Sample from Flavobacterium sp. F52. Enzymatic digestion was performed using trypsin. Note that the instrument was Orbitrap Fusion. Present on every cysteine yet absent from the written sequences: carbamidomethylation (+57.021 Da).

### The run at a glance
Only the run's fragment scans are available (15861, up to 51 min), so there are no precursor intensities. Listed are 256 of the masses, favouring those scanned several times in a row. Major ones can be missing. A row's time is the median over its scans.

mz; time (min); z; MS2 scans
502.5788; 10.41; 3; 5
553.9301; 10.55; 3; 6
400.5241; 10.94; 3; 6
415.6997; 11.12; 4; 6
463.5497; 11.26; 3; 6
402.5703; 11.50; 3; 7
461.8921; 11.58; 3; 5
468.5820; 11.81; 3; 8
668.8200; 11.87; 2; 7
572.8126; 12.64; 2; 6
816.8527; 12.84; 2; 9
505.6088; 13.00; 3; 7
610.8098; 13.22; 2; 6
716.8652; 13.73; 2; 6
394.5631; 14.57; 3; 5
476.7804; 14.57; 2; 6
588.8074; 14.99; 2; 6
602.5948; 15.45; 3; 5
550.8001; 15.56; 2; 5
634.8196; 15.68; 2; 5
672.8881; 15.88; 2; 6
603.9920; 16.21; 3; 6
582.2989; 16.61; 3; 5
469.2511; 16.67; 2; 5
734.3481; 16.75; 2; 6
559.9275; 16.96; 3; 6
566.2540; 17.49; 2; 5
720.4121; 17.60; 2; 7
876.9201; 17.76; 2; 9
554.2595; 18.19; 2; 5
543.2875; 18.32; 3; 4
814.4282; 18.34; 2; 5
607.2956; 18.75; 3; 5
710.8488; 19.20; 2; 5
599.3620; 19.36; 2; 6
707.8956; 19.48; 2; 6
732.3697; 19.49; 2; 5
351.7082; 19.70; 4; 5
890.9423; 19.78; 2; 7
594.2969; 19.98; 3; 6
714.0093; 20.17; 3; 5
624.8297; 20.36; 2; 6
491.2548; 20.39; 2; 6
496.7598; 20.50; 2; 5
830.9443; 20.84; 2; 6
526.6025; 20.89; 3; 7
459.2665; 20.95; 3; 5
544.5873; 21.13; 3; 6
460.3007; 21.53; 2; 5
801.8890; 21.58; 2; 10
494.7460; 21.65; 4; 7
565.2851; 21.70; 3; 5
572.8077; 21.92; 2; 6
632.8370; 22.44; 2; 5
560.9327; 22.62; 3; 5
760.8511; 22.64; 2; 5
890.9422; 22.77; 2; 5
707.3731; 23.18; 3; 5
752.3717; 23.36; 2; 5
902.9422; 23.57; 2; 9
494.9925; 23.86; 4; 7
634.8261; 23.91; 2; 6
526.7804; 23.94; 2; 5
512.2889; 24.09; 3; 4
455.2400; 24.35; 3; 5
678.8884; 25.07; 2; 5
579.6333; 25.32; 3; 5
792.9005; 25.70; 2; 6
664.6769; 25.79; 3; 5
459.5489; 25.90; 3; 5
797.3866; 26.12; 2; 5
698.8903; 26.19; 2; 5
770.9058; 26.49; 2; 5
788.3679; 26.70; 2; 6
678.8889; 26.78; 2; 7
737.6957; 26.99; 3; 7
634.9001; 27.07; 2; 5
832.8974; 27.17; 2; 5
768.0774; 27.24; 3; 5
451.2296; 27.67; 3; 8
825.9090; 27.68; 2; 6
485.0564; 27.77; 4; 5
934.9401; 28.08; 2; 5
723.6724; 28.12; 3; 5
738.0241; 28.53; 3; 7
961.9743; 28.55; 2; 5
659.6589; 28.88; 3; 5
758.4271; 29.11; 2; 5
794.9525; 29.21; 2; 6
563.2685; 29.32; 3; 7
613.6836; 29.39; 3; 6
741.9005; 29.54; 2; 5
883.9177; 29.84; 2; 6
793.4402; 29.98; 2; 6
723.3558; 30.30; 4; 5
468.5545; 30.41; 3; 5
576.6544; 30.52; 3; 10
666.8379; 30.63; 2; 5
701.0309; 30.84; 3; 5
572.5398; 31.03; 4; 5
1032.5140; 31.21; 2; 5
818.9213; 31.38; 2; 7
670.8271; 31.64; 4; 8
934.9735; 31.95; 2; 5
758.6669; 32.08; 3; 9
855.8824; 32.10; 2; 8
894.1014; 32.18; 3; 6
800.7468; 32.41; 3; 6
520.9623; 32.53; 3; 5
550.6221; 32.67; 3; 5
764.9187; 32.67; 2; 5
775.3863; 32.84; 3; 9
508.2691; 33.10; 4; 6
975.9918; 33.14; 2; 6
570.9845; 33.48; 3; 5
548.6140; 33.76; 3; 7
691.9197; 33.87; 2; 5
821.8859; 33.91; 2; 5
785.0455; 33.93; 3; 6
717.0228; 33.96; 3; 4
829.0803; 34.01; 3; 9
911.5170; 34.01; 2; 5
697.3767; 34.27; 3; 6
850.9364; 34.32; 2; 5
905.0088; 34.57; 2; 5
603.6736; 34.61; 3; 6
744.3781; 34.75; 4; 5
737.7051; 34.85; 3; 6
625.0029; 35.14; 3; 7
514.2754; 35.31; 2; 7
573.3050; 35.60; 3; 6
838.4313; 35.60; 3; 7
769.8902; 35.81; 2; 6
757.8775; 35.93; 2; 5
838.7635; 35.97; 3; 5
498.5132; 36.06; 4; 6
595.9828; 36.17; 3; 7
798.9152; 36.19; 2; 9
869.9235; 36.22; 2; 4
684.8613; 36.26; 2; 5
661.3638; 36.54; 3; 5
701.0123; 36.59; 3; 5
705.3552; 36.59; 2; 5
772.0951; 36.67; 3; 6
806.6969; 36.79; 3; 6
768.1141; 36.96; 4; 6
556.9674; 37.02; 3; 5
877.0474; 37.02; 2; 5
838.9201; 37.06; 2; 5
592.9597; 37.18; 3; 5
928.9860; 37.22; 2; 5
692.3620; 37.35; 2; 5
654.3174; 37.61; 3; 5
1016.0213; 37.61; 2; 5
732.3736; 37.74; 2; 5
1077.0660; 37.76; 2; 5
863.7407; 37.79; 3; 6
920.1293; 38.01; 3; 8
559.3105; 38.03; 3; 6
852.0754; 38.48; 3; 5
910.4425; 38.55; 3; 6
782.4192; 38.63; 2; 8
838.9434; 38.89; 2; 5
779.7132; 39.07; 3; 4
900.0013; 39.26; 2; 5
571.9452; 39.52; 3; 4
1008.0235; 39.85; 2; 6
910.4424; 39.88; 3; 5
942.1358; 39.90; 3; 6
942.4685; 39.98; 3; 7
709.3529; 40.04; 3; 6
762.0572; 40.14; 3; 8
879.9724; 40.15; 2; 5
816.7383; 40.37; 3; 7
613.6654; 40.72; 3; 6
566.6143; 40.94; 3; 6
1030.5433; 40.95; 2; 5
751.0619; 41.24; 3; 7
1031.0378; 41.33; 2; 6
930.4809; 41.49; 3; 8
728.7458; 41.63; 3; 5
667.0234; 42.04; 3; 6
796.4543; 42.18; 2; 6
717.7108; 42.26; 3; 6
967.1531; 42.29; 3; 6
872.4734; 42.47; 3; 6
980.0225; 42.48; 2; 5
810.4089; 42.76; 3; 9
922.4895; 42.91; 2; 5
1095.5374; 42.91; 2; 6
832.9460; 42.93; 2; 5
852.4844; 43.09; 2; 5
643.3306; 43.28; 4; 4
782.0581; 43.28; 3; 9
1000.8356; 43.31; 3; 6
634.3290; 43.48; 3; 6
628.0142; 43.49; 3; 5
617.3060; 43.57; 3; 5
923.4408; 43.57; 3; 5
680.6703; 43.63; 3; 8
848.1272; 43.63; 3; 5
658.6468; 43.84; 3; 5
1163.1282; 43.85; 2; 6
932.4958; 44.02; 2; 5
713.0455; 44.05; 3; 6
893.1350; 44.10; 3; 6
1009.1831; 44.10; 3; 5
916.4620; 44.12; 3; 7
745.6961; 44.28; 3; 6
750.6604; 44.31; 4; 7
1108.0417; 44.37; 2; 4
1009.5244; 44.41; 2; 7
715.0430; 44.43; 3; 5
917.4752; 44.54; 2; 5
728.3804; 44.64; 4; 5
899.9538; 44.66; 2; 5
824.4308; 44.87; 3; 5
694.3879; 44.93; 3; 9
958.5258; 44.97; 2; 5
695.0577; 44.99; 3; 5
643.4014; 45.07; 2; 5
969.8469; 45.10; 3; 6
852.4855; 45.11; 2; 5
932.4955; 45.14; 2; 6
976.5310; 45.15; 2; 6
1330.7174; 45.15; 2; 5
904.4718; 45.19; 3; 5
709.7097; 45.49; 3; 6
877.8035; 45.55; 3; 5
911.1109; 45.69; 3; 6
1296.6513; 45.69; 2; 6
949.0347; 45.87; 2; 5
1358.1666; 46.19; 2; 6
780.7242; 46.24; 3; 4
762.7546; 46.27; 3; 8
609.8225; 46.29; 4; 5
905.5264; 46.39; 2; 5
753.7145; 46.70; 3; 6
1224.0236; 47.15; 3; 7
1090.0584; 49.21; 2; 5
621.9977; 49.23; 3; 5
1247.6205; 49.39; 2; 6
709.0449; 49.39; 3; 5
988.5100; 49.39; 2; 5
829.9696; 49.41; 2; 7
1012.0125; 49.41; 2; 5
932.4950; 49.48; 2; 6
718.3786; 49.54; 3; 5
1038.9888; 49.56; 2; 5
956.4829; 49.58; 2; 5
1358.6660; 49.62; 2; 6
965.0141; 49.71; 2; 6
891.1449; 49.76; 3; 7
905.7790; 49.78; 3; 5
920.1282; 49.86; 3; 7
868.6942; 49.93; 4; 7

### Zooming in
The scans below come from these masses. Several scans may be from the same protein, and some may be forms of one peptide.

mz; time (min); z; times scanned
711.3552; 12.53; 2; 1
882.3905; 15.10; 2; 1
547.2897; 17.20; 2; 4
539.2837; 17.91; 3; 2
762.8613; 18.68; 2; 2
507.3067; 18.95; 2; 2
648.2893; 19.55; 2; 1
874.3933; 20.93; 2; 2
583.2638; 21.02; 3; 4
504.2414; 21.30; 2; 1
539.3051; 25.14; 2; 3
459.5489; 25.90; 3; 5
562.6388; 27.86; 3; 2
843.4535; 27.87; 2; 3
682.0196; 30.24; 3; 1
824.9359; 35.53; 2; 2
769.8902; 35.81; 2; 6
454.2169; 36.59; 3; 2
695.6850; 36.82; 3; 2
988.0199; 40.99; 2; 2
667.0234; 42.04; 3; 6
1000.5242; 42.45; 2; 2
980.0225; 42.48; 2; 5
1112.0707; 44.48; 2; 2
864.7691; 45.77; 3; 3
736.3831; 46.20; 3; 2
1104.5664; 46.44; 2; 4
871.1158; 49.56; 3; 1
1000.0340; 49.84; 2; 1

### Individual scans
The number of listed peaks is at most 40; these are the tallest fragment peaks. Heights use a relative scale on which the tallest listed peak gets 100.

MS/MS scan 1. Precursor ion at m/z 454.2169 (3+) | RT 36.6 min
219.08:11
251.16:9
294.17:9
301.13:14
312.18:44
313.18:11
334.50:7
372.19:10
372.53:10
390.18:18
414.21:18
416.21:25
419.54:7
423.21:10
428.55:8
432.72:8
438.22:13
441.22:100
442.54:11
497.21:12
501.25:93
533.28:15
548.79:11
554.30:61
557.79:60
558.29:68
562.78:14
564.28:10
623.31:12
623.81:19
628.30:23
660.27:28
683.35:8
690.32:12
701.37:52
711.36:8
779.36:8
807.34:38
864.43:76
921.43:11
Hits:
  DMIHYFIEHR, 0.99
Protein: DNA gyrase subunit A (gyrA_1, A0AAC9GGJ5, Flavobacterium anhuiense)
Fragment ions:
312.18 → y2
441.22 → y3
554.30 → y4
701.37 → y5
864.43 → y6
432.72 → y6^2+
501.25 → y7^2+
334.50 → y7^3+
557.79 → y8^2+
372.19 → y8^3+
623.31 → y9^2+
497.21 → b4
660.27 → b5
807.34 → b6
423.21 → y3-18
683.35 → y5-18
548.79 → y8-18^2+
219.08 → a2
779.36 → a6
301.13 → HY internal
414.21 → IHY internal
558.29 → y8^2+ isotope

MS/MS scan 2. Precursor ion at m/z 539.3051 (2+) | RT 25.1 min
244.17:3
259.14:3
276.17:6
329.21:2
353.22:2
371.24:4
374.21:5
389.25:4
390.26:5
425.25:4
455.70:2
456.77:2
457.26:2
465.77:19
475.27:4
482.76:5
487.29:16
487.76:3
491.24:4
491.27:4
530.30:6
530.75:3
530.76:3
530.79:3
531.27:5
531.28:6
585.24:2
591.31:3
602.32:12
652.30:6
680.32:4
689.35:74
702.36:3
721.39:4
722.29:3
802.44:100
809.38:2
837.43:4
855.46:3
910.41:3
Hits:
  FKLSDIQAR, 0.99
Protein: DNA gyrase subunit A (gyrA_1, A0AAC9GGJ5, Flavobacterium anhuiense)
Fragment ions:
374.21 → y3
487.29 → y4
602.32 → y5
689.35 → y6
802.44 → y7
465.77 → y8^2+
276.17 → b2
389.25 → b3
591.31 → b5
456.77 → y8-18^2+
457.26 → y8-17^2+
259.14 → b2-17
371.24 → b3-18
530.30 → p-18^2+
530.79 → p-17^2+
329.21 → KLS internal

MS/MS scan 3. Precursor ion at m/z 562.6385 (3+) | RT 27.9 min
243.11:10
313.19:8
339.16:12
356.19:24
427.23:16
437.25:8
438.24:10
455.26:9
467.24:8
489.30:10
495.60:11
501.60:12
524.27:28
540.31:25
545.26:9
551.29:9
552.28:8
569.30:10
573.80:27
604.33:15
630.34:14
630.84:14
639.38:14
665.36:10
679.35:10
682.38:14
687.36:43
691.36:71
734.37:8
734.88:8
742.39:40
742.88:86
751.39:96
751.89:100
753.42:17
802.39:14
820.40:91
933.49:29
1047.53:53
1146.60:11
Hits:
  AIQNLVNIESDDKVK, 0.99
Protein: DNA gyrase subunit A (gyrA_1, A0AAC9GGJ5, Flavobacterium anhuiense)
Fragment ions:
489.30 → y4
604.33 → y5
691.36 → y6
820.40 → y7
933.49 → y8
467.24 → y8^2+
1047.53 → y9
524.27 → y9^2+
1146.60 → y10
573.80 → y10^2+
630.34 → y11^2+
687.36 → y12^2+
751.39 → y13^2+
313.19 → b3
427.23 → b4
540.31 → b5
639.38 → b6
753.42 → b7
802.39 → y7-18
742.39 → y13-18^2+
742.88 → y13-17^2+
356.19 → IQN internal
455.26 → QNLV internal
630.84 → y11^2+ isotope
751.89 → y13^2+ isotope

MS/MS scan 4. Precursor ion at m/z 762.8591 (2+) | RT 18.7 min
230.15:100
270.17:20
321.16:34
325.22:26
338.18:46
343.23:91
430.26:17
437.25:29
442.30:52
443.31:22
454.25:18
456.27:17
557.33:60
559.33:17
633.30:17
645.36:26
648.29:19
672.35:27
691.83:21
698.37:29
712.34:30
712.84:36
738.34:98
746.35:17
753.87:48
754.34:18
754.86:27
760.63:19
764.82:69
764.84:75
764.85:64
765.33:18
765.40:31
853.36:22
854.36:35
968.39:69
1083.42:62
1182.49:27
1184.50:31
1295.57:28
Hits:
  TKLVDDDGEDVYR, 0.99
Protein: DNA gyrase subunit A (gyrA_1, A0AAC9GGJ5, Flavobacterium anhuiense)
Fragment ions:
338.18 → y2
437.25 → y3
738.34 → y6
853.36 → y7
968.39 → y8
1083.42 → y9
1182.49 → y10
1295.57 → y11
648.29 → y11^2+
712.34 → y12^2+
230.15 → b2
343.23 → b3
442.30 → b4
557.33 → b5
672.35 → b6
321.16 → y2-17
325.22 → b3-18
754.34 → p-17^2+
712.84 → y12^2+ isotope

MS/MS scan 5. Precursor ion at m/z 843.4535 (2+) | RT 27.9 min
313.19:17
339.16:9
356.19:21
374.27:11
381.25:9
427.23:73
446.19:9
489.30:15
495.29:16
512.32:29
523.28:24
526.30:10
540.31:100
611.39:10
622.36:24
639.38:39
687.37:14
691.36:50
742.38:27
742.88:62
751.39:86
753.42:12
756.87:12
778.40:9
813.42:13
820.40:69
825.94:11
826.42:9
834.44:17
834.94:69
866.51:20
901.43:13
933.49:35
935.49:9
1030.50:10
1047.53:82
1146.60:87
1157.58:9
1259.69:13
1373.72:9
The same neutral mass as scan 3, at another charge and at about the same time. The peaks in common include that scan's y4, y6, y7, y8, y9, y10, y12^2+ and y13^2+.
Hits:
  AIQNLVNIESDDKVK, 0.99
Protein: DNA gyrase subunit A (gyrA_1, A0AAC9GGJ5, Flavobacterium anhuiense)
Fragment ions:
374.27 → y3
489.30 → y4
691.36 → y6
820.40 → y7
933.49 → y8
1047.53 → y9
1146.60 → y10
1259.69 → y11
1373.72 → y12
687.37 → y12^2+
751.39 → y13^2+
313.19 → b3
427.23 → b4
540.31 → b5
639.38 → b6
753.42 → b7
866.51 → b8
1030.50 → y9-17
742.38 → y13-18^2+
742.88 → y13-17^2+
523.28 → b5-17
622.36 → b6-17
512.32 → a5
611.39 → a6
834.44 → p-18^2+
834.94 → p-17^2+
356.19 → IQN internal
446.19 → SDDK internal

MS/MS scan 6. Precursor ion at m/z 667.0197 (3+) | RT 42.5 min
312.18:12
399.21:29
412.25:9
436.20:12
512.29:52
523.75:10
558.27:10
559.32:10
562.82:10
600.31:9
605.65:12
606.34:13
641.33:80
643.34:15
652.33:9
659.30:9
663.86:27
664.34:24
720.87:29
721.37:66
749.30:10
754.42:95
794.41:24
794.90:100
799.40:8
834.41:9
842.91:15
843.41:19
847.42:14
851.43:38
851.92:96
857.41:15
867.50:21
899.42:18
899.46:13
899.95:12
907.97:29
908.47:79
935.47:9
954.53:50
Hits:
  AILNFNDSGLSILEISHR, 0.99
Protein: Phosphoserine aminotransferase (serC, A0A444VUA8, Flavobacterium anhuiense)
Fragment ions:
312.18 → y2
399.21 → y3
512.29 → y4
641.33 → y5
754.42 → y6
867.50 → y7
954.53 → y8
562.82 → y10^2+
606.34 → y11^2+
663.86 → y12^2+
720.87 → y13^2+
794.41 → y14^2+
851.43 → y15^2+
907.97 → y16^2+
605.65 → y16^3+
643.34 → y17^3+
412.25 → b4
559.32 → b5
842.91 → y15-17^2+
899.46 → y16-17^2+
857.41 → b8-18
843.41 → y15-17^2+ isotope

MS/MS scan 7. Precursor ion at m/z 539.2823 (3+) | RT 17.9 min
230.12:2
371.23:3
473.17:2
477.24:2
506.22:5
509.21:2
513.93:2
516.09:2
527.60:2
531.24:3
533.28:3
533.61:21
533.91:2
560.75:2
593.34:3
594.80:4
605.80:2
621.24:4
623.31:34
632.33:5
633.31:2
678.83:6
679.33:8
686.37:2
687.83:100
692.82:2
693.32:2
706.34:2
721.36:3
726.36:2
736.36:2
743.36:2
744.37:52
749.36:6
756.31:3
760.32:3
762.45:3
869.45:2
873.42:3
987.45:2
Hits:
  KIEGIANIRDESDR, 0.99
Protein: DNA gyrase subunit A (gyrA_1, A0AAC9GGJ5, Flavobacterium anhuiense)
Fragment ions:
506.22 → y4
621.24 → y5
594.80 → y10^2+
623.31 → y11^2+
687.83 → y12^2+
744.37 → y13^2+
371.23 → b3
721.36 → b13^2+
760.32 → y6-17
987.45 → y8-17
678.83 → y12-18^2+
533.28 → p-18^3+
533.61 → p-17^3+
679.33 → y12-18^2+ isotope

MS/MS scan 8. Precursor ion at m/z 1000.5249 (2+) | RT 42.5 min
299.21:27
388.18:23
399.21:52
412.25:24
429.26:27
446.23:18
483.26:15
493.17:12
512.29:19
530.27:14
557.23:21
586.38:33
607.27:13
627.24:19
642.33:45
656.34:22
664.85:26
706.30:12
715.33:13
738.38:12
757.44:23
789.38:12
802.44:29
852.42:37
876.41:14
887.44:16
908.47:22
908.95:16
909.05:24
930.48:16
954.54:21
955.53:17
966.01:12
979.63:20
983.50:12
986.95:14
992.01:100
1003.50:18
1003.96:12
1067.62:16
Compared with scan 6, the neutral mass is about 1.00 Da heavier. Recurring here: scan 6's b4, y3, y4 and y8. Moved by the same mass, divided by the ion's charge: scan 6's y16^2+ to 908.47.
Hits:
  AILNFN(deam)DSGLSILEISHR, 0.60
  AILN(deam)FNDSGLSILEISHR, 0.10
Too few site-determining ions to place the modification firmly.
Protein: Phosphoserine aminotransferase (serC, A0A444VUA8, Flavobacterium anhuiense), if the peptide is right
Fragment ions for the first candidate:
399.21 → y3
512.29 → y4
954.54 → y8
1067.62 → y9
908.47 → y16^2+
412.25 → b4
789.38 → b7
876.41 → b8
656.34 → b6-18
992.01 → p-17^2+

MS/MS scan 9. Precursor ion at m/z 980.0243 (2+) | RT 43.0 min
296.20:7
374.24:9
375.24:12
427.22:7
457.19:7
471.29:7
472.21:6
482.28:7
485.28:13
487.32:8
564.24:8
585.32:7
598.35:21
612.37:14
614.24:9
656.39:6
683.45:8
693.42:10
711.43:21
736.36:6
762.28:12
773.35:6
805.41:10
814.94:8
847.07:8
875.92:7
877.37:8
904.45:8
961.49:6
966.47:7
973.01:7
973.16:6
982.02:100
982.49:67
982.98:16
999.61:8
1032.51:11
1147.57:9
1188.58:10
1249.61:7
Hits:
  LISINAVTDADDLMIINK, 0.90
Protein: DNA gyrase subunit A (gyrA_1, A0AAC9GGJ5, Flavobacterium anhuiense)
Fragment ions:
374.24 → y3
487.32 → y4
961.49 → y8
1147.57 → y10
612.37 → b6
711.43 → b7
296.20 → b3-18
693.42 → b7-18
683.45 → a7

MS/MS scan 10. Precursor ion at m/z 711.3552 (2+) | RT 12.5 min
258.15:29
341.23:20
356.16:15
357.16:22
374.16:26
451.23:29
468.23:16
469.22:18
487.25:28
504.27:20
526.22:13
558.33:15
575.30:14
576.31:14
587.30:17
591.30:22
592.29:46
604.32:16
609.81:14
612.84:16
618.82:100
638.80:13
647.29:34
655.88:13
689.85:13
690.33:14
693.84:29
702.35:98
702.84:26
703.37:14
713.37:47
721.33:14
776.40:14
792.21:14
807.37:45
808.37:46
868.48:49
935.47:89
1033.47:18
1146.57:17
Hits:
  KISEEIM(ox)ADIEK, 0.90
Protein: DNA gyrase subunit A (gyrA_1, A0AAC9GGJ5, Flavobacterium anhuiense)
Fragment ions:
504.27 → y4
575.30 → y5
587.30 → b5
1033.47 → b9
1146.57 → b10
638.80 → y11-17^2+
702.35 → p-18^2+
702.84 → p-17^2+

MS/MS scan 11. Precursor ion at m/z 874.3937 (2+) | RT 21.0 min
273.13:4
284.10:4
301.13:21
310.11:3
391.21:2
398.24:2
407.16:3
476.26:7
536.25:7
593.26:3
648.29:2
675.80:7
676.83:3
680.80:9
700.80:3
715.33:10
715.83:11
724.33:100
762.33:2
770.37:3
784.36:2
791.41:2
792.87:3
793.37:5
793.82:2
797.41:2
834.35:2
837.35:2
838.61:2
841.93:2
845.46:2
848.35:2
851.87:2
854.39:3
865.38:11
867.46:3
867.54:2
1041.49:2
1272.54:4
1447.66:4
Hits:
  YHPHGDTSVYDAMVR, 0.90
Protein: DNA gyrase subunit A (gyrA_1, A0AAC9GGJ5, Flavobacterium anhuiense)
Fragment ions:
476.26 → y4
1041.49 → y9
675.80 → y12^2+
1447.66 → y13
724.33 → y13^2+
792.87 → y14^2+
301.13 → b2
1272.54 → b11
715.33 → y13-18^2+
715.83 → y13-17^2+
784.36 → y14-17^2+
273.13 → a2
865.38 → p-18^2+
310.11 → HGD internal
407.16 → PHGD internal
793.37 → y14^2+ isotope

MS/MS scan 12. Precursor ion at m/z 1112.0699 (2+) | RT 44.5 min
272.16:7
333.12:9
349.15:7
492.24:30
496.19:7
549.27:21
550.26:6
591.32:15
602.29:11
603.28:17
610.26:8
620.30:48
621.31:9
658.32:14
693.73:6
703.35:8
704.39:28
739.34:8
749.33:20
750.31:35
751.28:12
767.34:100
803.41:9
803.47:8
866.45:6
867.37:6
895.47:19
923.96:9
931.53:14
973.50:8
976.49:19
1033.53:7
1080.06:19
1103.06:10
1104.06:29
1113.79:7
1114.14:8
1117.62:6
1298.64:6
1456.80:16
Hits:
  ASIYNAM(ox)PIESVQVLVDVMK, 0.99
Protein: Phosphoserine aminotransferase (serC, A0A444VUA8, Flavobacterium anhuiense)
Fragment ions:
492.24 → y4
591.32 → y5
704.39 → y6
803.47 → y7
931.53 → y8
1117.62 → y10
1456.80 → y13
976.49 → y17^2+
272.16 → b3
549.27 → b5
620.30 → b6
767.34 → b7
602.29 → b6-18
603.28 → b6-17
749.33 → b7-18
750.31 → b7-17
739.34 → a7
1103.06 → p-18^2+
333.12 → NAM(ox) internal
349.15 → YNA internal

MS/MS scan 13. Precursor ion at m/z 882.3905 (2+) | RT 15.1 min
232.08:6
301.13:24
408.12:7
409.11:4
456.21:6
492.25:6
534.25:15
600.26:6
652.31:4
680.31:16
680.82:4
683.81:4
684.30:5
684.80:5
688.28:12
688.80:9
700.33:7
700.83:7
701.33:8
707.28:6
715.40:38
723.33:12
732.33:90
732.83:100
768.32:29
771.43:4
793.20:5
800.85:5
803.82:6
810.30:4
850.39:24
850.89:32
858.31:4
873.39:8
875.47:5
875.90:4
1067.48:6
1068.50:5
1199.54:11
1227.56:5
Compared with scan 11, the neutral mass is about 15.99 Da heavier. The peaks in common include that scan's b2. Shifted by that mass, divided by the ion's charge: that scan's y4 to 492.25, y12^2+ to 683.81, y13^2+ to 732.33.
Hits:
  YHPHGDTSVYDAM(ox)VR, 0.90
Protein: DNA gyrase subunit A (gyrA_1, A0AAC9GGJ5, Flavobacterium anhuiense)
Fragment ions:
492.25 → y4
683.81 → y12^2+
732.33 → y13^2+
800.85 → y14^2+
301.13 → b2
707.28 → b6
700.33 → y13-64^2+
723.33 → y13-18^2+
850.39 → p-64^2+
873.39 → p-18^2+
700.83 → y13-64^2+ isotope
701.33 → y13-64^2+ 2nd isotope
732.83 → y13^2+ isotope
850.89 → p-64^2+ isotope

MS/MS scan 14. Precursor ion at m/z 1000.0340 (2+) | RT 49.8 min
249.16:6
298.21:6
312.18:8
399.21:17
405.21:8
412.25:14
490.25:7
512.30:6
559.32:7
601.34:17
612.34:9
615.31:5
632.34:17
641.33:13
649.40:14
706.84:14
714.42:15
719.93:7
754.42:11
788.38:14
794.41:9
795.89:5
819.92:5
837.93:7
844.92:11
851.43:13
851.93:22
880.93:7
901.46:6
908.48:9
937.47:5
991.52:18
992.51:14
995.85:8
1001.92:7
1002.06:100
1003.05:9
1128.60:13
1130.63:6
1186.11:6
Same neutral mass as scan 6, at another charge, but 7 min later. The peaks in common include scan 6's b4, b5, y2, y3, y5, y6, y14^2+ and y15^2+.
Hits:
  AILNFNDSGLSILEISHR, 0.99
Protein: Phosphoserine aminotransferase (serC, A0A444VUA8, Flavobacterium anhuiense)
Fragment ions:
312.18 → y2
399.21 → y3
641.33 → y5
754.42 → y6
794.41 → y14^2+
851.43 → y15^2+
298.21 → b3
412.25 → b4
559.32 → b5
991.52 → p-17^2+
851.93 → y15^2+ isotope

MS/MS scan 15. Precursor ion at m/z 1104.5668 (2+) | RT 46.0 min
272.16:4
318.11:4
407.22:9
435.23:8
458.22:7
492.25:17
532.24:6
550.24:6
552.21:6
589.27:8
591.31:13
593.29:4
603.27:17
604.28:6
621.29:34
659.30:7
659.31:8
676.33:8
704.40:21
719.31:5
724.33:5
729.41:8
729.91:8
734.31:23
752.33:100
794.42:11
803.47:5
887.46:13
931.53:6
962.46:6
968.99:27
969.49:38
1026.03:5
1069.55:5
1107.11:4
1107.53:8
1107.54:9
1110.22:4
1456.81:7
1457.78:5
Relative to scan 12, the neutral mass is about 15.01 Da lighter. Shared peaks include scan 12's b3, y4, y5, y6, y7, y8 and y13. Moved by the same mass, divided by the ion's charge: scan 12's b7 to 752.33, y17^2+ to 968.99.
Hits:
  ASIYN(deam)AMPIESVQVLVDVMK, 0.99
Protein: Phosphoserine aminotransferase (serC, A0A444VUA8, Flavobacterium anhuiense)
Fragment ions:
492.25 → y4
591.31 → y5
704.40 → y6
803.47 → y7
931.53 → y8
1456.81 → y13
794.42 → y14^2+
887.46 → y16^2+
968.99 → y17^2+
272.16 → b3
435.23 → b4
550.24 → b5
621.29 → b6
752.33 → b7
962.46 → b9
532.24 → b5-18
603.27 → b6-18
734.31 → b7-18
593.29 → a6
724.33 → a7
969.49 → y17^2+ isotope

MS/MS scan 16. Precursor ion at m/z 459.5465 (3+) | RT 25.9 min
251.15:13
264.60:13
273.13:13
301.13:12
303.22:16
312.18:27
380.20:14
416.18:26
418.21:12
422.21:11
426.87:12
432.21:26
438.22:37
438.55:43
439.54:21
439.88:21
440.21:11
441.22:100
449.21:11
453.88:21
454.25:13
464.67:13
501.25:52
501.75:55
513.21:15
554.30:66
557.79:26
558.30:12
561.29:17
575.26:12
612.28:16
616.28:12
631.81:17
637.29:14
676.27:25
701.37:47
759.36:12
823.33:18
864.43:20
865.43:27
Against scan 1, the neutral mass is about 15.99 Da heavier. The peaks in common include scan 1's y2, y3, y4, y5, y6, y7^2+ and y8^2+. Moved by the same mass: that scan's b4 to 513.21, b5 to 676.27, b6 to 823.33.
Hits:
  DM(ox)IHYFIEHR, 0.90
Protein: DNA gyrase subunit A (gyrA_1, A0AAC9GGJ5, Flavobacterium anhuiense)
Fragment ions:
312.18 → y2
441.22 → y3
554.30 → y4
701.37 → y5
864.43 → y6
501.25 → y7^2+
557.79 → y8^2+
513.21 → b4
676.27 → b5
823.33 → b6
449.21 → b4-64
438.22 → p-64^3+
453.88 → p-17^3+
438.55 → p-64^3+ isotope
501.75 → y7^2+ isotope

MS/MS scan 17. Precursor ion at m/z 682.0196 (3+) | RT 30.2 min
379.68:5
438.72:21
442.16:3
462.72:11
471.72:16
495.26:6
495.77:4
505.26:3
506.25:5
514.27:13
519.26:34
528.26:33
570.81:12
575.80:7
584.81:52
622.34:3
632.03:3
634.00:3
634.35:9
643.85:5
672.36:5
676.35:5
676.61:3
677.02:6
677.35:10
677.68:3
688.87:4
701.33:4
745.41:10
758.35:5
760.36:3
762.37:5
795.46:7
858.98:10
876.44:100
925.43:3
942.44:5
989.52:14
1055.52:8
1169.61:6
Hits:
  KHNYSAGPSILPQEVFEK, 0.90
Protein: Phosphoserine aminotransferase (serC, A0A444VUA8, Flavobacterium anhuiense)
Fragment ions:
876.44 → y7
438.72 → y7^2+
989.52 → y8
495.26 → y8^2+
643.85 → y11^2+
672.36 → y12^2+
701.33 → b6
758.35 → b7
379.68 → b7^2+
942.44 → b9
471.72 → b9^2+
1055.52 → b10
528.26 → b10^2+
584.81 → b11^2+
505.26 → y4-17
762.37 → y6-17
925.43 → b9-17
462.72 → b9-18^2+
519.26 → b10-18^2+
575.80 → b11-18^2+
676.35 → p-17^3+

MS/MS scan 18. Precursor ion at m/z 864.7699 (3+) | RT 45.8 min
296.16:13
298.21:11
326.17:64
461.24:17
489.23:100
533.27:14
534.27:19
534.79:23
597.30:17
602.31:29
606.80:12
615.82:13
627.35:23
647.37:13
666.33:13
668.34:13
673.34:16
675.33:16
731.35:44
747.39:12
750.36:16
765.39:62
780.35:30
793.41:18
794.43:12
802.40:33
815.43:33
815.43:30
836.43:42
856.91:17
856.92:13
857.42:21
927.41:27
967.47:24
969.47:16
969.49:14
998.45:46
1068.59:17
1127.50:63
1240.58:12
Hits:
  GYQALFLQGGASTAFLMAPYNLMK, 0.90
Protein: Phosphoserine aminotransferase (serC, A0A444VUA8, Flavobacterium anhuiense)
Fragment ions:
668.34 → y5
765.39 → y6
836.43 → y7
967.47 → y8
533.27 → b5
793.41 → b7

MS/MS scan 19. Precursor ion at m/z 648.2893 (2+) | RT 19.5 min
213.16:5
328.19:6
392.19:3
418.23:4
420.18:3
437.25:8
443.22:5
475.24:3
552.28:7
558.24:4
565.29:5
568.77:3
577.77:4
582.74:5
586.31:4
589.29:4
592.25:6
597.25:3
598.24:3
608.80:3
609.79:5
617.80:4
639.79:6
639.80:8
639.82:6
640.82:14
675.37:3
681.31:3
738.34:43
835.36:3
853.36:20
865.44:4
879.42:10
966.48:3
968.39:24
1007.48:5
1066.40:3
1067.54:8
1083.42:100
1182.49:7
Against scan 4, the neutral mass is about 229.14 Da lighter. Recurring here: scan 4's y3, y6, y7, y8, y9 and y10. Shifted by that mass: that scan's b4 to 213.16 (b2 here), b5 to 328.19 (b3 here), b6 to 443.22 (b4 here).
Hits:
  LVDDDGEDVYR, 0.99
Protein: DNA gyrase subunit A (gyrA_1, A0AAC9GGJ5, Flavobacterium anhuiense)
Fragment ions:
437.25 → y3
552.28 → y4
681.31 → y5
738.34 → y6
853.36 → y7
968.39 → y8
1083.42 → y9
1182.49 → y10
213.16 → b2
328.19 → b3
443.22 → b4
558.24 → b5
835.36 → y7-18
1066.40 → y9-17
582.74 → y10-18^2+
597.25 → b6-18

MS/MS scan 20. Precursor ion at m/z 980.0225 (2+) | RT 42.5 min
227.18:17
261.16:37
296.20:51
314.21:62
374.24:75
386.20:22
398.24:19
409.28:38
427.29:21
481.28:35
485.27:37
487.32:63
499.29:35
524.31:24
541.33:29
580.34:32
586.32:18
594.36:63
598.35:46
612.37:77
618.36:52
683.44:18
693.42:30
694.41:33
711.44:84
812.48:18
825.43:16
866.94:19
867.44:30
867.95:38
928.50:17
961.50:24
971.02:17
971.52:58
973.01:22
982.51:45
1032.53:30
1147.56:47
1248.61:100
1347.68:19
The same precursor as scan 9. Shared peaks include that scan's b6, b7, y3, y4, y8 and y10.
Hits:
  LISINAVTDADDLMIINK, 0.99
Protein: DNA gyrase subunit A (gyrA_1, A0AAC9GGJ5, Flavobacterium anhuiense)
Fragment ions:
261.16 → y2
374.24 → y3
487.32 → y4
618.36 → y5
961.50 → y8
1032.53 → y9
1147.56 → y10
1248.61 → y11
1347.68 → y12
866.94 → y16^2+
314.21 → b3
427.29 → b4
541.33 → b5
612.37 → b6
711.44 → b7
812.48 → b8
296.20 → b3-18
409.28 → b4-18
524.31 → b5-17
594.36 → b6-18
693.42 → b7-18
694.41 → b7-17
683.44 → a7
971.02 → p-18^2+
971.52 → p-17^2+
386.20 → SINA internal
867.44 → y16^2+ isotope
867.95 → y16^2+ 2nd isotope

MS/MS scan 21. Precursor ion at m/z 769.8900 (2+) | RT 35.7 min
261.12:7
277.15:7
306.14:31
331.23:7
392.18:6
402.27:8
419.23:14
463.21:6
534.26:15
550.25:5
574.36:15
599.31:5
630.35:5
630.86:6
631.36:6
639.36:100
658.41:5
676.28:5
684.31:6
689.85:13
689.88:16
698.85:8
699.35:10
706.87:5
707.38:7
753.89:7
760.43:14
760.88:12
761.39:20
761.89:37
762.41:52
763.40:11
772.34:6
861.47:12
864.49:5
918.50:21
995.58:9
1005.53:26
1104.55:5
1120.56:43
Hits:
  AAYLDSGTWATAAIK, 0.99
Protein: Phosphoserine aminotransferase (serC, A0A444VUA8, Flavobacterium anhuiense)
Fragment ions:
331.23 → y3
402.27 → y4
574.36 → y6
760.43 → y7
861.47 → y8
918.50 → y9
1005.53 → y10
1120.56 → y11
698.85 → y13^2+
306.14 → b3
419.23 → b4
534.26 → b5
689.85 → y13-18^2+
760.88 → p-18^2+
761.39 → p-17^2+
277.15 → YL internal
392.18 → YLD internal
463.21 → AYLD internal
699.35 → y13^2+ isotope

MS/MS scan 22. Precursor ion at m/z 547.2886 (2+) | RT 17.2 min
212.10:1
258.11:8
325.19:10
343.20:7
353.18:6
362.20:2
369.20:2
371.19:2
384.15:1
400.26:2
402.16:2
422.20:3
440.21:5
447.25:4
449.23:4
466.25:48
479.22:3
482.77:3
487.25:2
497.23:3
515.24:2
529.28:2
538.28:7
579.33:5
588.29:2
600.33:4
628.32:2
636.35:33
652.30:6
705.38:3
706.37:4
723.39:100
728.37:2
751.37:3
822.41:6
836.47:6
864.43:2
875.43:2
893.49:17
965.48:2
Hits:
  EAGISGLPGHR, 0.99
Protein: a variant or close relative of Phosphoserine aminotransferase (serC, A0A444VUA8, Flavobacterium anhuiense)
Fragment ions:
369.20 → y3
466.25 → y4
579.33 → y5
636.35 → y6
723.39 → y7
362.20 → y7^2+
836.47 → y8
893.49 → y9
447.25 → y9^2+
482.77 → y10^2+
258.11 → b3
371.19 → b4
515.24 → b6
628.32 → b7
449.23 → y4-17
705.38 → y7-18
706.37 → y7-17
353.18 → b4-18
440.21 → b5-18
497.23 → b6-18
343.20 → a4
487.25 → a6
600.33 → a7
538.28 → p-18^2+
325.19 → GLPG internal

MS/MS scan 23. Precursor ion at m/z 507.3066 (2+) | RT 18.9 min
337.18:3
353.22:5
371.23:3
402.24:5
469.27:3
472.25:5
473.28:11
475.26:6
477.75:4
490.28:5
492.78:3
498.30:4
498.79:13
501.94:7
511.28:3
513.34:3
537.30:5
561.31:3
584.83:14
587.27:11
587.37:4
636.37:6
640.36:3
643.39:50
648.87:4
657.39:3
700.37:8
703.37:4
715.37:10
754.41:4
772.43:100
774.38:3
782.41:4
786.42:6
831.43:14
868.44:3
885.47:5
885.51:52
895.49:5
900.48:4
Hits:
  KIEGIANIR, 0.99
Protein: DNA gyrase subunit A (gyrA_1, A0AAC9GGJ5, Flavobacterium anhuiense)
Fragment ions:
402.24 → y3
473.28 → y4
643.39 → y6
772.43 → y7
885.51 → y8
371.23 → b3
754.41 → y7-18
353.22 → b3-18
498.30 → p-18^2+
498.79 → p-17^2+

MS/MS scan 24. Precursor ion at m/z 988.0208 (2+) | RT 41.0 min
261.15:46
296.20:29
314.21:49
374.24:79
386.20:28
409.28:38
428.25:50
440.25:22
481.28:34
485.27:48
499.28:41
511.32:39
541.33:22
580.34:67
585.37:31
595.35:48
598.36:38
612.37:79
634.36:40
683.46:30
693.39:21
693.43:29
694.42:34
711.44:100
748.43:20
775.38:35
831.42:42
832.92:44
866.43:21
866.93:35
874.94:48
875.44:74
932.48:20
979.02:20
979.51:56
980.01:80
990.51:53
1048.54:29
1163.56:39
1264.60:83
Relative to scan 9, the neutral mass is about 15.99 Da heavier. The peaks in common include that scan's b6, b7 and y3. Moved by the same mass: scan 9's y10 to 1163.56.
Hits:
  LISINAVTDADDLM(ox)IINK, 0.85
  LISINAVTDSDDLMIINK, 0.10
Another sequence also explains some of the peaks.
Protein: DNA gyrase subunit A (gyrA_1, A0AAC9GGJ5, Flavobacterium anhuiense)
Fragment ions for the first candidate:
261.15 → y2
374.24 → y3
634.36 → y5
1048.54 → y9
1163.56 → y10
1264.60 → y11
831.42 → y15^2+
874.94 → y16^2+
314.21 → b3
541.33 → b5
612.37 → b6
711.44 → b7
866.43 → y16-17^2+
296.20 → b3-18
409.28 → b4-18
595.35 → b6-17
693.43 → b7-18
694.42 → b7-17
979.02 → p-18^2+
979.51 → p-17^2+
386.20 → SINA internal
866.93 → y16-17^2+ isotope
875.44 → y16^2+ isotope
980.01 → p-17^2+ isotope

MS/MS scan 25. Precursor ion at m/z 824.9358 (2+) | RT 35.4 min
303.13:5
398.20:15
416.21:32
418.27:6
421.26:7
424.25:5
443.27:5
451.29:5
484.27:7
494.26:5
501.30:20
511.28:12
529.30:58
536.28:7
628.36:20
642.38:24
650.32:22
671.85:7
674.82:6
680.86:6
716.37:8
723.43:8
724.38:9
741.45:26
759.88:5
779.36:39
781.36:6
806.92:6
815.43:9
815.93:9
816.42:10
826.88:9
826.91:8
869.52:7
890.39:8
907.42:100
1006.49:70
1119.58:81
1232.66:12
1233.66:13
Hits:
  LSSQILVQENDFVR with an M+1 precursor, 0.90
Protein: DNA-directed RNA polymerase subunit beta' (rpoC, A0A444W0W1, Flavobacterium anhuiense)
Fragment ions:
536.28 → y4
650.32 → y5
779.36 → y6
907.42 → y7
1006.49 → y8
1119.58 → y9
1232.66 → y10
680.86 → y11^2+
724.38 → y12^2+
416.21 → b4
529.30 → b5
642.38 → b6
741.45 → b7
890.39 → y7-17
671.85 → y11-18^2+
398.20 → b4-18
511.28 → b5-18
501.30 → a5
815.43 → p-18^2+
815.93 → p-17^2+
1233.66 → y10 isotope

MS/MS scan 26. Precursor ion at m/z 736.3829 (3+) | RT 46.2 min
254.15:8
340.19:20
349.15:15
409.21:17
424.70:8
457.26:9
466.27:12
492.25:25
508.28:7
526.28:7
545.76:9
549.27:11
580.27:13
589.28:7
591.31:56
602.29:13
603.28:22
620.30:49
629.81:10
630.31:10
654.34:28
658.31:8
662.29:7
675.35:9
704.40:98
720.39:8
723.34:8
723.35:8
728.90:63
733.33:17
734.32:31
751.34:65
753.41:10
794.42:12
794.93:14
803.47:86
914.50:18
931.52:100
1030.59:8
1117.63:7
Relative to scan 15, this peptide measures about 0.99 Da lighter. Shared peaks include scan 15's y4, y5, y6, y7, y8 and y14^2+. Shifted by that mass: that scan's b5 to 549.27, b6 to 620.30, b7 to 751.34.
Hits:
  ASIYNAMPIESVQVLVDVMK, 0.99
Protein: Phosphoserine aminotransferase (serC, A0A444VUA8, Flavobacterium anhuiense)
Fragment ions:
492.25 → y4
591.31 → y5
704.40 → y6
803.47 → y7
931.52 → y8
466.27 → y8^2+
1030.59 → y9
1117.63 → y10
728.90 → y13^2+
794.42 → y14^2+
549.27 → b5
620.30 → b6
751.34 → b7
914.50 → y8-17
457.26 → y8-18^2+
720.39 → y13-17^2+
254.15 → b3-18
602.29 → b6-18
603.28 → b6-17
733.33 → b7-18
734.32 → b7-17
723.35 → a7
340.19 → PIE internal
349.15 → YNA internal
654.34 → PIESVQ internal
794.93 → y14^2+ isotope

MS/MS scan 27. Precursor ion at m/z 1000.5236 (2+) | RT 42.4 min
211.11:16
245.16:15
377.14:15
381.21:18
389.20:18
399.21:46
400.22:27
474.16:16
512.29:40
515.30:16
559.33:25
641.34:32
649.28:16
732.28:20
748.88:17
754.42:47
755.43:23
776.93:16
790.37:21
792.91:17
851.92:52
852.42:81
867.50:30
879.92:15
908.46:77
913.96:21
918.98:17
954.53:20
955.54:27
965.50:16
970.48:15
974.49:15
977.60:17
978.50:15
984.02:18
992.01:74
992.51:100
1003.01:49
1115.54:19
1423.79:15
Compared with scan 14, the neutral mass is about 0.98 Da heavier. Recurring here: that scan's y3, y5 and y6. Shifted by that mass, divided by the ion's charge: scan 14's y15^2+ to 851.92.
Hits:
  AILNFN(deam)DSGLSILEISHR, 0.60
  AILN(deam)FNDSGLSILEISHR, 0.30
Too few site-determining ions to place the modification firmly.
Protein: Phosphoserine aminotransferase (serC, A0A444VUA8, Flavobacterium anhuiense)
Fragment ions for the first candidate:
399.21 → y3
512.29 → y4
641.34 → y5
754.42 → y6
867.50 → y7
954.53 → y8
851.92 → y15^2+
908.46 → y16^2+
1115.54 → b11-18
992.01 → p-17^2+
852.42 → y15^2+ isotope
992.51 → p-17^2+ isotope

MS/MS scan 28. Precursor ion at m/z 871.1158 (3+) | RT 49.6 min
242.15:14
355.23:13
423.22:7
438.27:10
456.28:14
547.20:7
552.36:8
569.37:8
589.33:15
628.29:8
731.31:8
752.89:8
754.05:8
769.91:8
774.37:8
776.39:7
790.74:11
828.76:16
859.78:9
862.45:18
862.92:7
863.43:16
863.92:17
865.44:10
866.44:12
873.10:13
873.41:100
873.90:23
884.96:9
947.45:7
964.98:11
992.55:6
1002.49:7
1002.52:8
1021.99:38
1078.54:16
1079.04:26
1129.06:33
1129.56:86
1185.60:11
Hits:
  GAIITLNCETDFVGKNEAFVTLAK, 0.90
Fragment ions:
992.55 → y9
589.33 → y11^2+
769.91 → y14^2+
884.96 → y16^2+
964.98 → y17^2+
1021.99 → y18^2+
1078.54 → y19^2+
1129.06 → y20^2+
1185.60 → y21^2+
790.74 → y21^3+
242.15 → b3
355.23 → b4
456.28 → b5
569.37 → b6
438.27 → b5-18
865.44 → p-17^3+
1079.04 → y19^2+ isotope
1129.56 → y20^2+ isotope

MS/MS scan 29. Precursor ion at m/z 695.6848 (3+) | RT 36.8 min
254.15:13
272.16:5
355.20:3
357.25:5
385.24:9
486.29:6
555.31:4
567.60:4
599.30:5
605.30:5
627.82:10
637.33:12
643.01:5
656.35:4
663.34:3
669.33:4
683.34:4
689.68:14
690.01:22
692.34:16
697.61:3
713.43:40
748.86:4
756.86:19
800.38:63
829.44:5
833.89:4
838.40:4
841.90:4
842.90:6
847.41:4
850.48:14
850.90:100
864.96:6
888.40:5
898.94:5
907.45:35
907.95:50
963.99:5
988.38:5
Hits:
  GTLLTSEECLMHPTIQVR, 0.99
Protein: Agmatine deiminase (NU08_1985, A0A444VZX3, Flavobacterium anhuiense)
Fragment ions:
713.43 → y6
850.48 → y7
627.82 → y10^2+
692.34 → y11^2+
756.86 → y12^2+
800.38 → y13^2+
850.90 → y14^2+
907.45 → y15^2+
605.30 → y15^3+
963.99 → y16^2+
272.16 → b3
385.24 → b4
486.29 → b5
683.34 → y11-18^2+
841.90 → y14-18^2+
898.94 → y15-17^2+
254.15 → b3-18
555.31 → b6-18
357.25 → a4
689.68 → p-18^3+
690.01 → p-17^3+
907.95 → y15^2+ isotope

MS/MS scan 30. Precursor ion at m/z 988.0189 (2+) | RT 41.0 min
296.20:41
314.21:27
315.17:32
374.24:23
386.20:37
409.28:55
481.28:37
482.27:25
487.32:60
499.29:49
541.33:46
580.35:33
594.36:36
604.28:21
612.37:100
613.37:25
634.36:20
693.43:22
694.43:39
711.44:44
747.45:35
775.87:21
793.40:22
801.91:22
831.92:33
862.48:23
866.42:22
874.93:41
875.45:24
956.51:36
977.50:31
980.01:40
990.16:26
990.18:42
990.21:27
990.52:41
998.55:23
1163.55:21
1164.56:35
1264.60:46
Same precursor as scan 24 and at about the same time. The peaks in common include scan 24's b5, b6, b7, y3, y5, y10, y11 and y16^2+.
Hits:
  LISINAVTDADDLM(ox)IINK, 0.99
Protein: DNA gyrase subunit A (gyrA_1, A0AAC9GGJ5, Flavobacterium anhuiense)
Fragment ions:
374.24 → y3
487.32 → y4
634.36 → y5
747.45 → y6
862.48 → y7
977.50 → y8
1163.55 → y10
1264.60 → y11
874.93 → y16^2+
314.21 → b3
541.33 → b5
612.37 → b6
711.44 → b7
998.55 → b10
866.42 → y16-17^2+
296.20 → b3-18
409.28 → b4-18
594.36 → b6-18
693.43 → b7-18
694.43 → b7-17
386.20 → SINA internal

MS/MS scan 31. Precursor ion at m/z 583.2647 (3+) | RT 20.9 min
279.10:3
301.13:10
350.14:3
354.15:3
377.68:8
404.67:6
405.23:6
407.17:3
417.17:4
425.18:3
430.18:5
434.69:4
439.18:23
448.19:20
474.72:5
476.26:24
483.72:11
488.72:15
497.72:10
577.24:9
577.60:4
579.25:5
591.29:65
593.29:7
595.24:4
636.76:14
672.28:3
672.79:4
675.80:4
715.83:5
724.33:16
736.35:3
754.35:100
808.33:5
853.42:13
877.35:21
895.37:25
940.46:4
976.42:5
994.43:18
The same neutral mass as scan 11, at another charge and at about the same time. Shared peaks include scan 11's b2, y4, y12^2+ and y13^2+.
Hits:
  YHPHGDTSVYDAMVR, 0.99
Protein: DNA gyrase subunit A (gyrA_1, A0AAC9GGJ5, Flavobacterium anhuiense)
Fragment ions:
405.23 → y3
476.26 → y4
591.29 → y5
754.35 → y6
377.68 → y6^2+
853.42 → y7
940.46 → y8
675.80 → y12^2+
724.33 → y13^2+
301.13 → b2
354.15 → b6^2+
808.33 → b7
404.67 → b7^2+
895.37 → b8
448.19 → b8^2+
994.43 → b9
497.72 → b9^2+
579.25 → b10^2+
636.76 → b11^2+
672.28 → b12^2+
736.35 → y6-18
877.35 → b8-18
439.18 → b8-18^2+
976.42 → b9-18
488.72 → b9-18^2+
279.10 → YD internal
407.17 → PHGD internal
595.24 → PHGDTS internal
672.79 → b12^2+ isotope

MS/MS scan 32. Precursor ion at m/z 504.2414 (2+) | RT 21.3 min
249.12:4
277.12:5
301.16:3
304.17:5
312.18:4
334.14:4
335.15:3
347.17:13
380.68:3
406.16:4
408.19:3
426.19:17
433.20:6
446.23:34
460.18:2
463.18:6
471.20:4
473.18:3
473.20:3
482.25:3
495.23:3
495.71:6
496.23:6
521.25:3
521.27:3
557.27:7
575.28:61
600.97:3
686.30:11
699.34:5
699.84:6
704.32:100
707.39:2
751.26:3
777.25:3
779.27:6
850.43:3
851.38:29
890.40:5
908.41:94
Hits:
  VGFEEVDGR, 0.99
Protein: DNA gyrase subunit A (gyrA_1, A0AAC9GGJ5, Flavobacterium anhuiense)
Fragment ions:
347.17 → y3
446.23 → y4
575.28 → y5
704.32 → y6
851.38 → y7
426.19 → y7^2+
908.41 → y8
304.17 → b3
433.20 → b4
557.27 → y5-18
686.30 → y6-18
890.40 → y8-18
495.23 → p-18^2+
334.14 → GFE internal
406.16 → FEE internal

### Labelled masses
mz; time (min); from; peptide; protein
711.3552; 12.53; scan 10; KISEEIM(ox)ADIEK; DNA gyrase subunit A (A0AAC9GGJ5)
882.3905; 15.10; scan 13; YHPHGDTSVYDAM(ox)VR; DNA gyrase subunit A (A0AAC9GGJ5)
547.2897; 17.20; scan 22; EAGISGLPGHR; a variant or close relative of serC
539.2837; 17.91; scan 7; KIEGIANIRDESDR; DNA gyrase subunit A (A0AAC9GGJ5)
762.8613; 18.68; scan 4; TKLVDDDGEDVYR; DNA gyrase subunit A (A0AAC9GGJ5)
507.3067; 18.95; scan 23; KIEGIANIR; DNA gyrase subunit A (A0AAC9GGJ5)
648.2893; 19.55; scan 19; LVDDDGEDVYR; DNA gyrase subunit A (A0AAC9GGJ5)
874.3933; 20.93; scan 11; YHPHGDTSVYDAMVR; DNA gyrase subunit A (A0AAC9GGJ5)
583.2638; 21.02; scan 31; YHPHGDTSVYDAMVR; DNA gyrase subunit A (A0AAC9GGJ5)
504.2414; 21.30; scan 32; VGFEEVDGR; DNA gyrase subunit A (A0AAC9GGJ5)
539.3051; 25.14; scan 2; FKLSDIQAR; DNA gyrase subunit A (A0AAC9GGJ5)
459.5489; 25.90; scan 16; DM(ox)IHYFIEHR; DNA gyrase subunit A (A0AAC9GGJ5)
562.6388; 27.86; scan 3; AIQNLVNIESDDKVK; DNA gyrase subunit A (A0AAC9GGJ5)
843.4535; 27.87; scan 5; AIQNLVNIESDDKVK; DNA gyrase subunit A (A0AAC9GGJ5)
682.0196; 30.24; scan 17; KHNYSAGPSILPQEVFEK; serC
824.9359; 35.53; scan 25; LSSQILVQENDFVR with an M+1 precursor; rpoC
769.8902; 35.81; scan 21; AAYLDSGTWATAAIK; serC
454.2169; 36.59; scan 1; DMIHYFIEHR; DNA gyrase subunit A (A0AAC9GGJ5)
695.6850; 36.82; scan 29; GTLLTSEECLMHPTIQVR; Agmatine deiminase (A0A444VZX3)
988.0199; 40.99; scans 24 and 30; LISINAVTDADDLM(ox)IINK; DNA gyrase subunit A (A0AAC9GGJ5)
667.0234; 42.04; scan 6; AILNFNDSGLSILEISHR; serC
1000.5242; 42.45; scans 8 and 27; AILNFN(deam)DSGLSILEISHR (site uncertain); serC
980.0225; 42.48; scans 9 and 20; LISINAVTDADDLMIINK; DNA gyrase subunit A (A0AAC9GGJ5)
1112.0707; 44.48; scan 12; ASIYNAM(ox)PIESVQVLVDVMK; serC
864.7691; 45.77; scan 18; GYQALFLQGGASTAFLMAPYNLMK; serC
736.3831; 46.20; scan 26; ASIYNAMPIESVQVLVDVMK; serC
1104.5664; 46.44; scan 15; ASIYN(deam)AMPIESVQVLVDVMK; serC
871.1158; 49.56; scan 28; GAIITLNCETDFVGKNEAFVTLAK; -
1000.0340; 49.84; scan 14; AILNFNDSGLSILEISHR; serC

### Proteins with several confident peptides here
- Scans 1, 2, 3, 4, 5, 7, 9, 10, 11, 13, 16, 19, 20, 23, 24, 30, 31 and 32: 11 peptides of DNA gyrase subunit A (gyrA_1, A0AAC9GGJ5, Flavobacterium anhuiense). These scans cover residues 76-90, 128-139, 245-253, 282-295, 346-355, 411-419, 581-595, 729-741 and 762-779 of its 884 residues.
- Scans 6, 12, 14, 15, 17, 18, 21, 22, 26 and 27: 6 peptides of Phosphoserine aminotransferase (serC, A0A444VUA8, Flavobacterium anhuiense) or of its close relatives. Scan 8 may belong here too.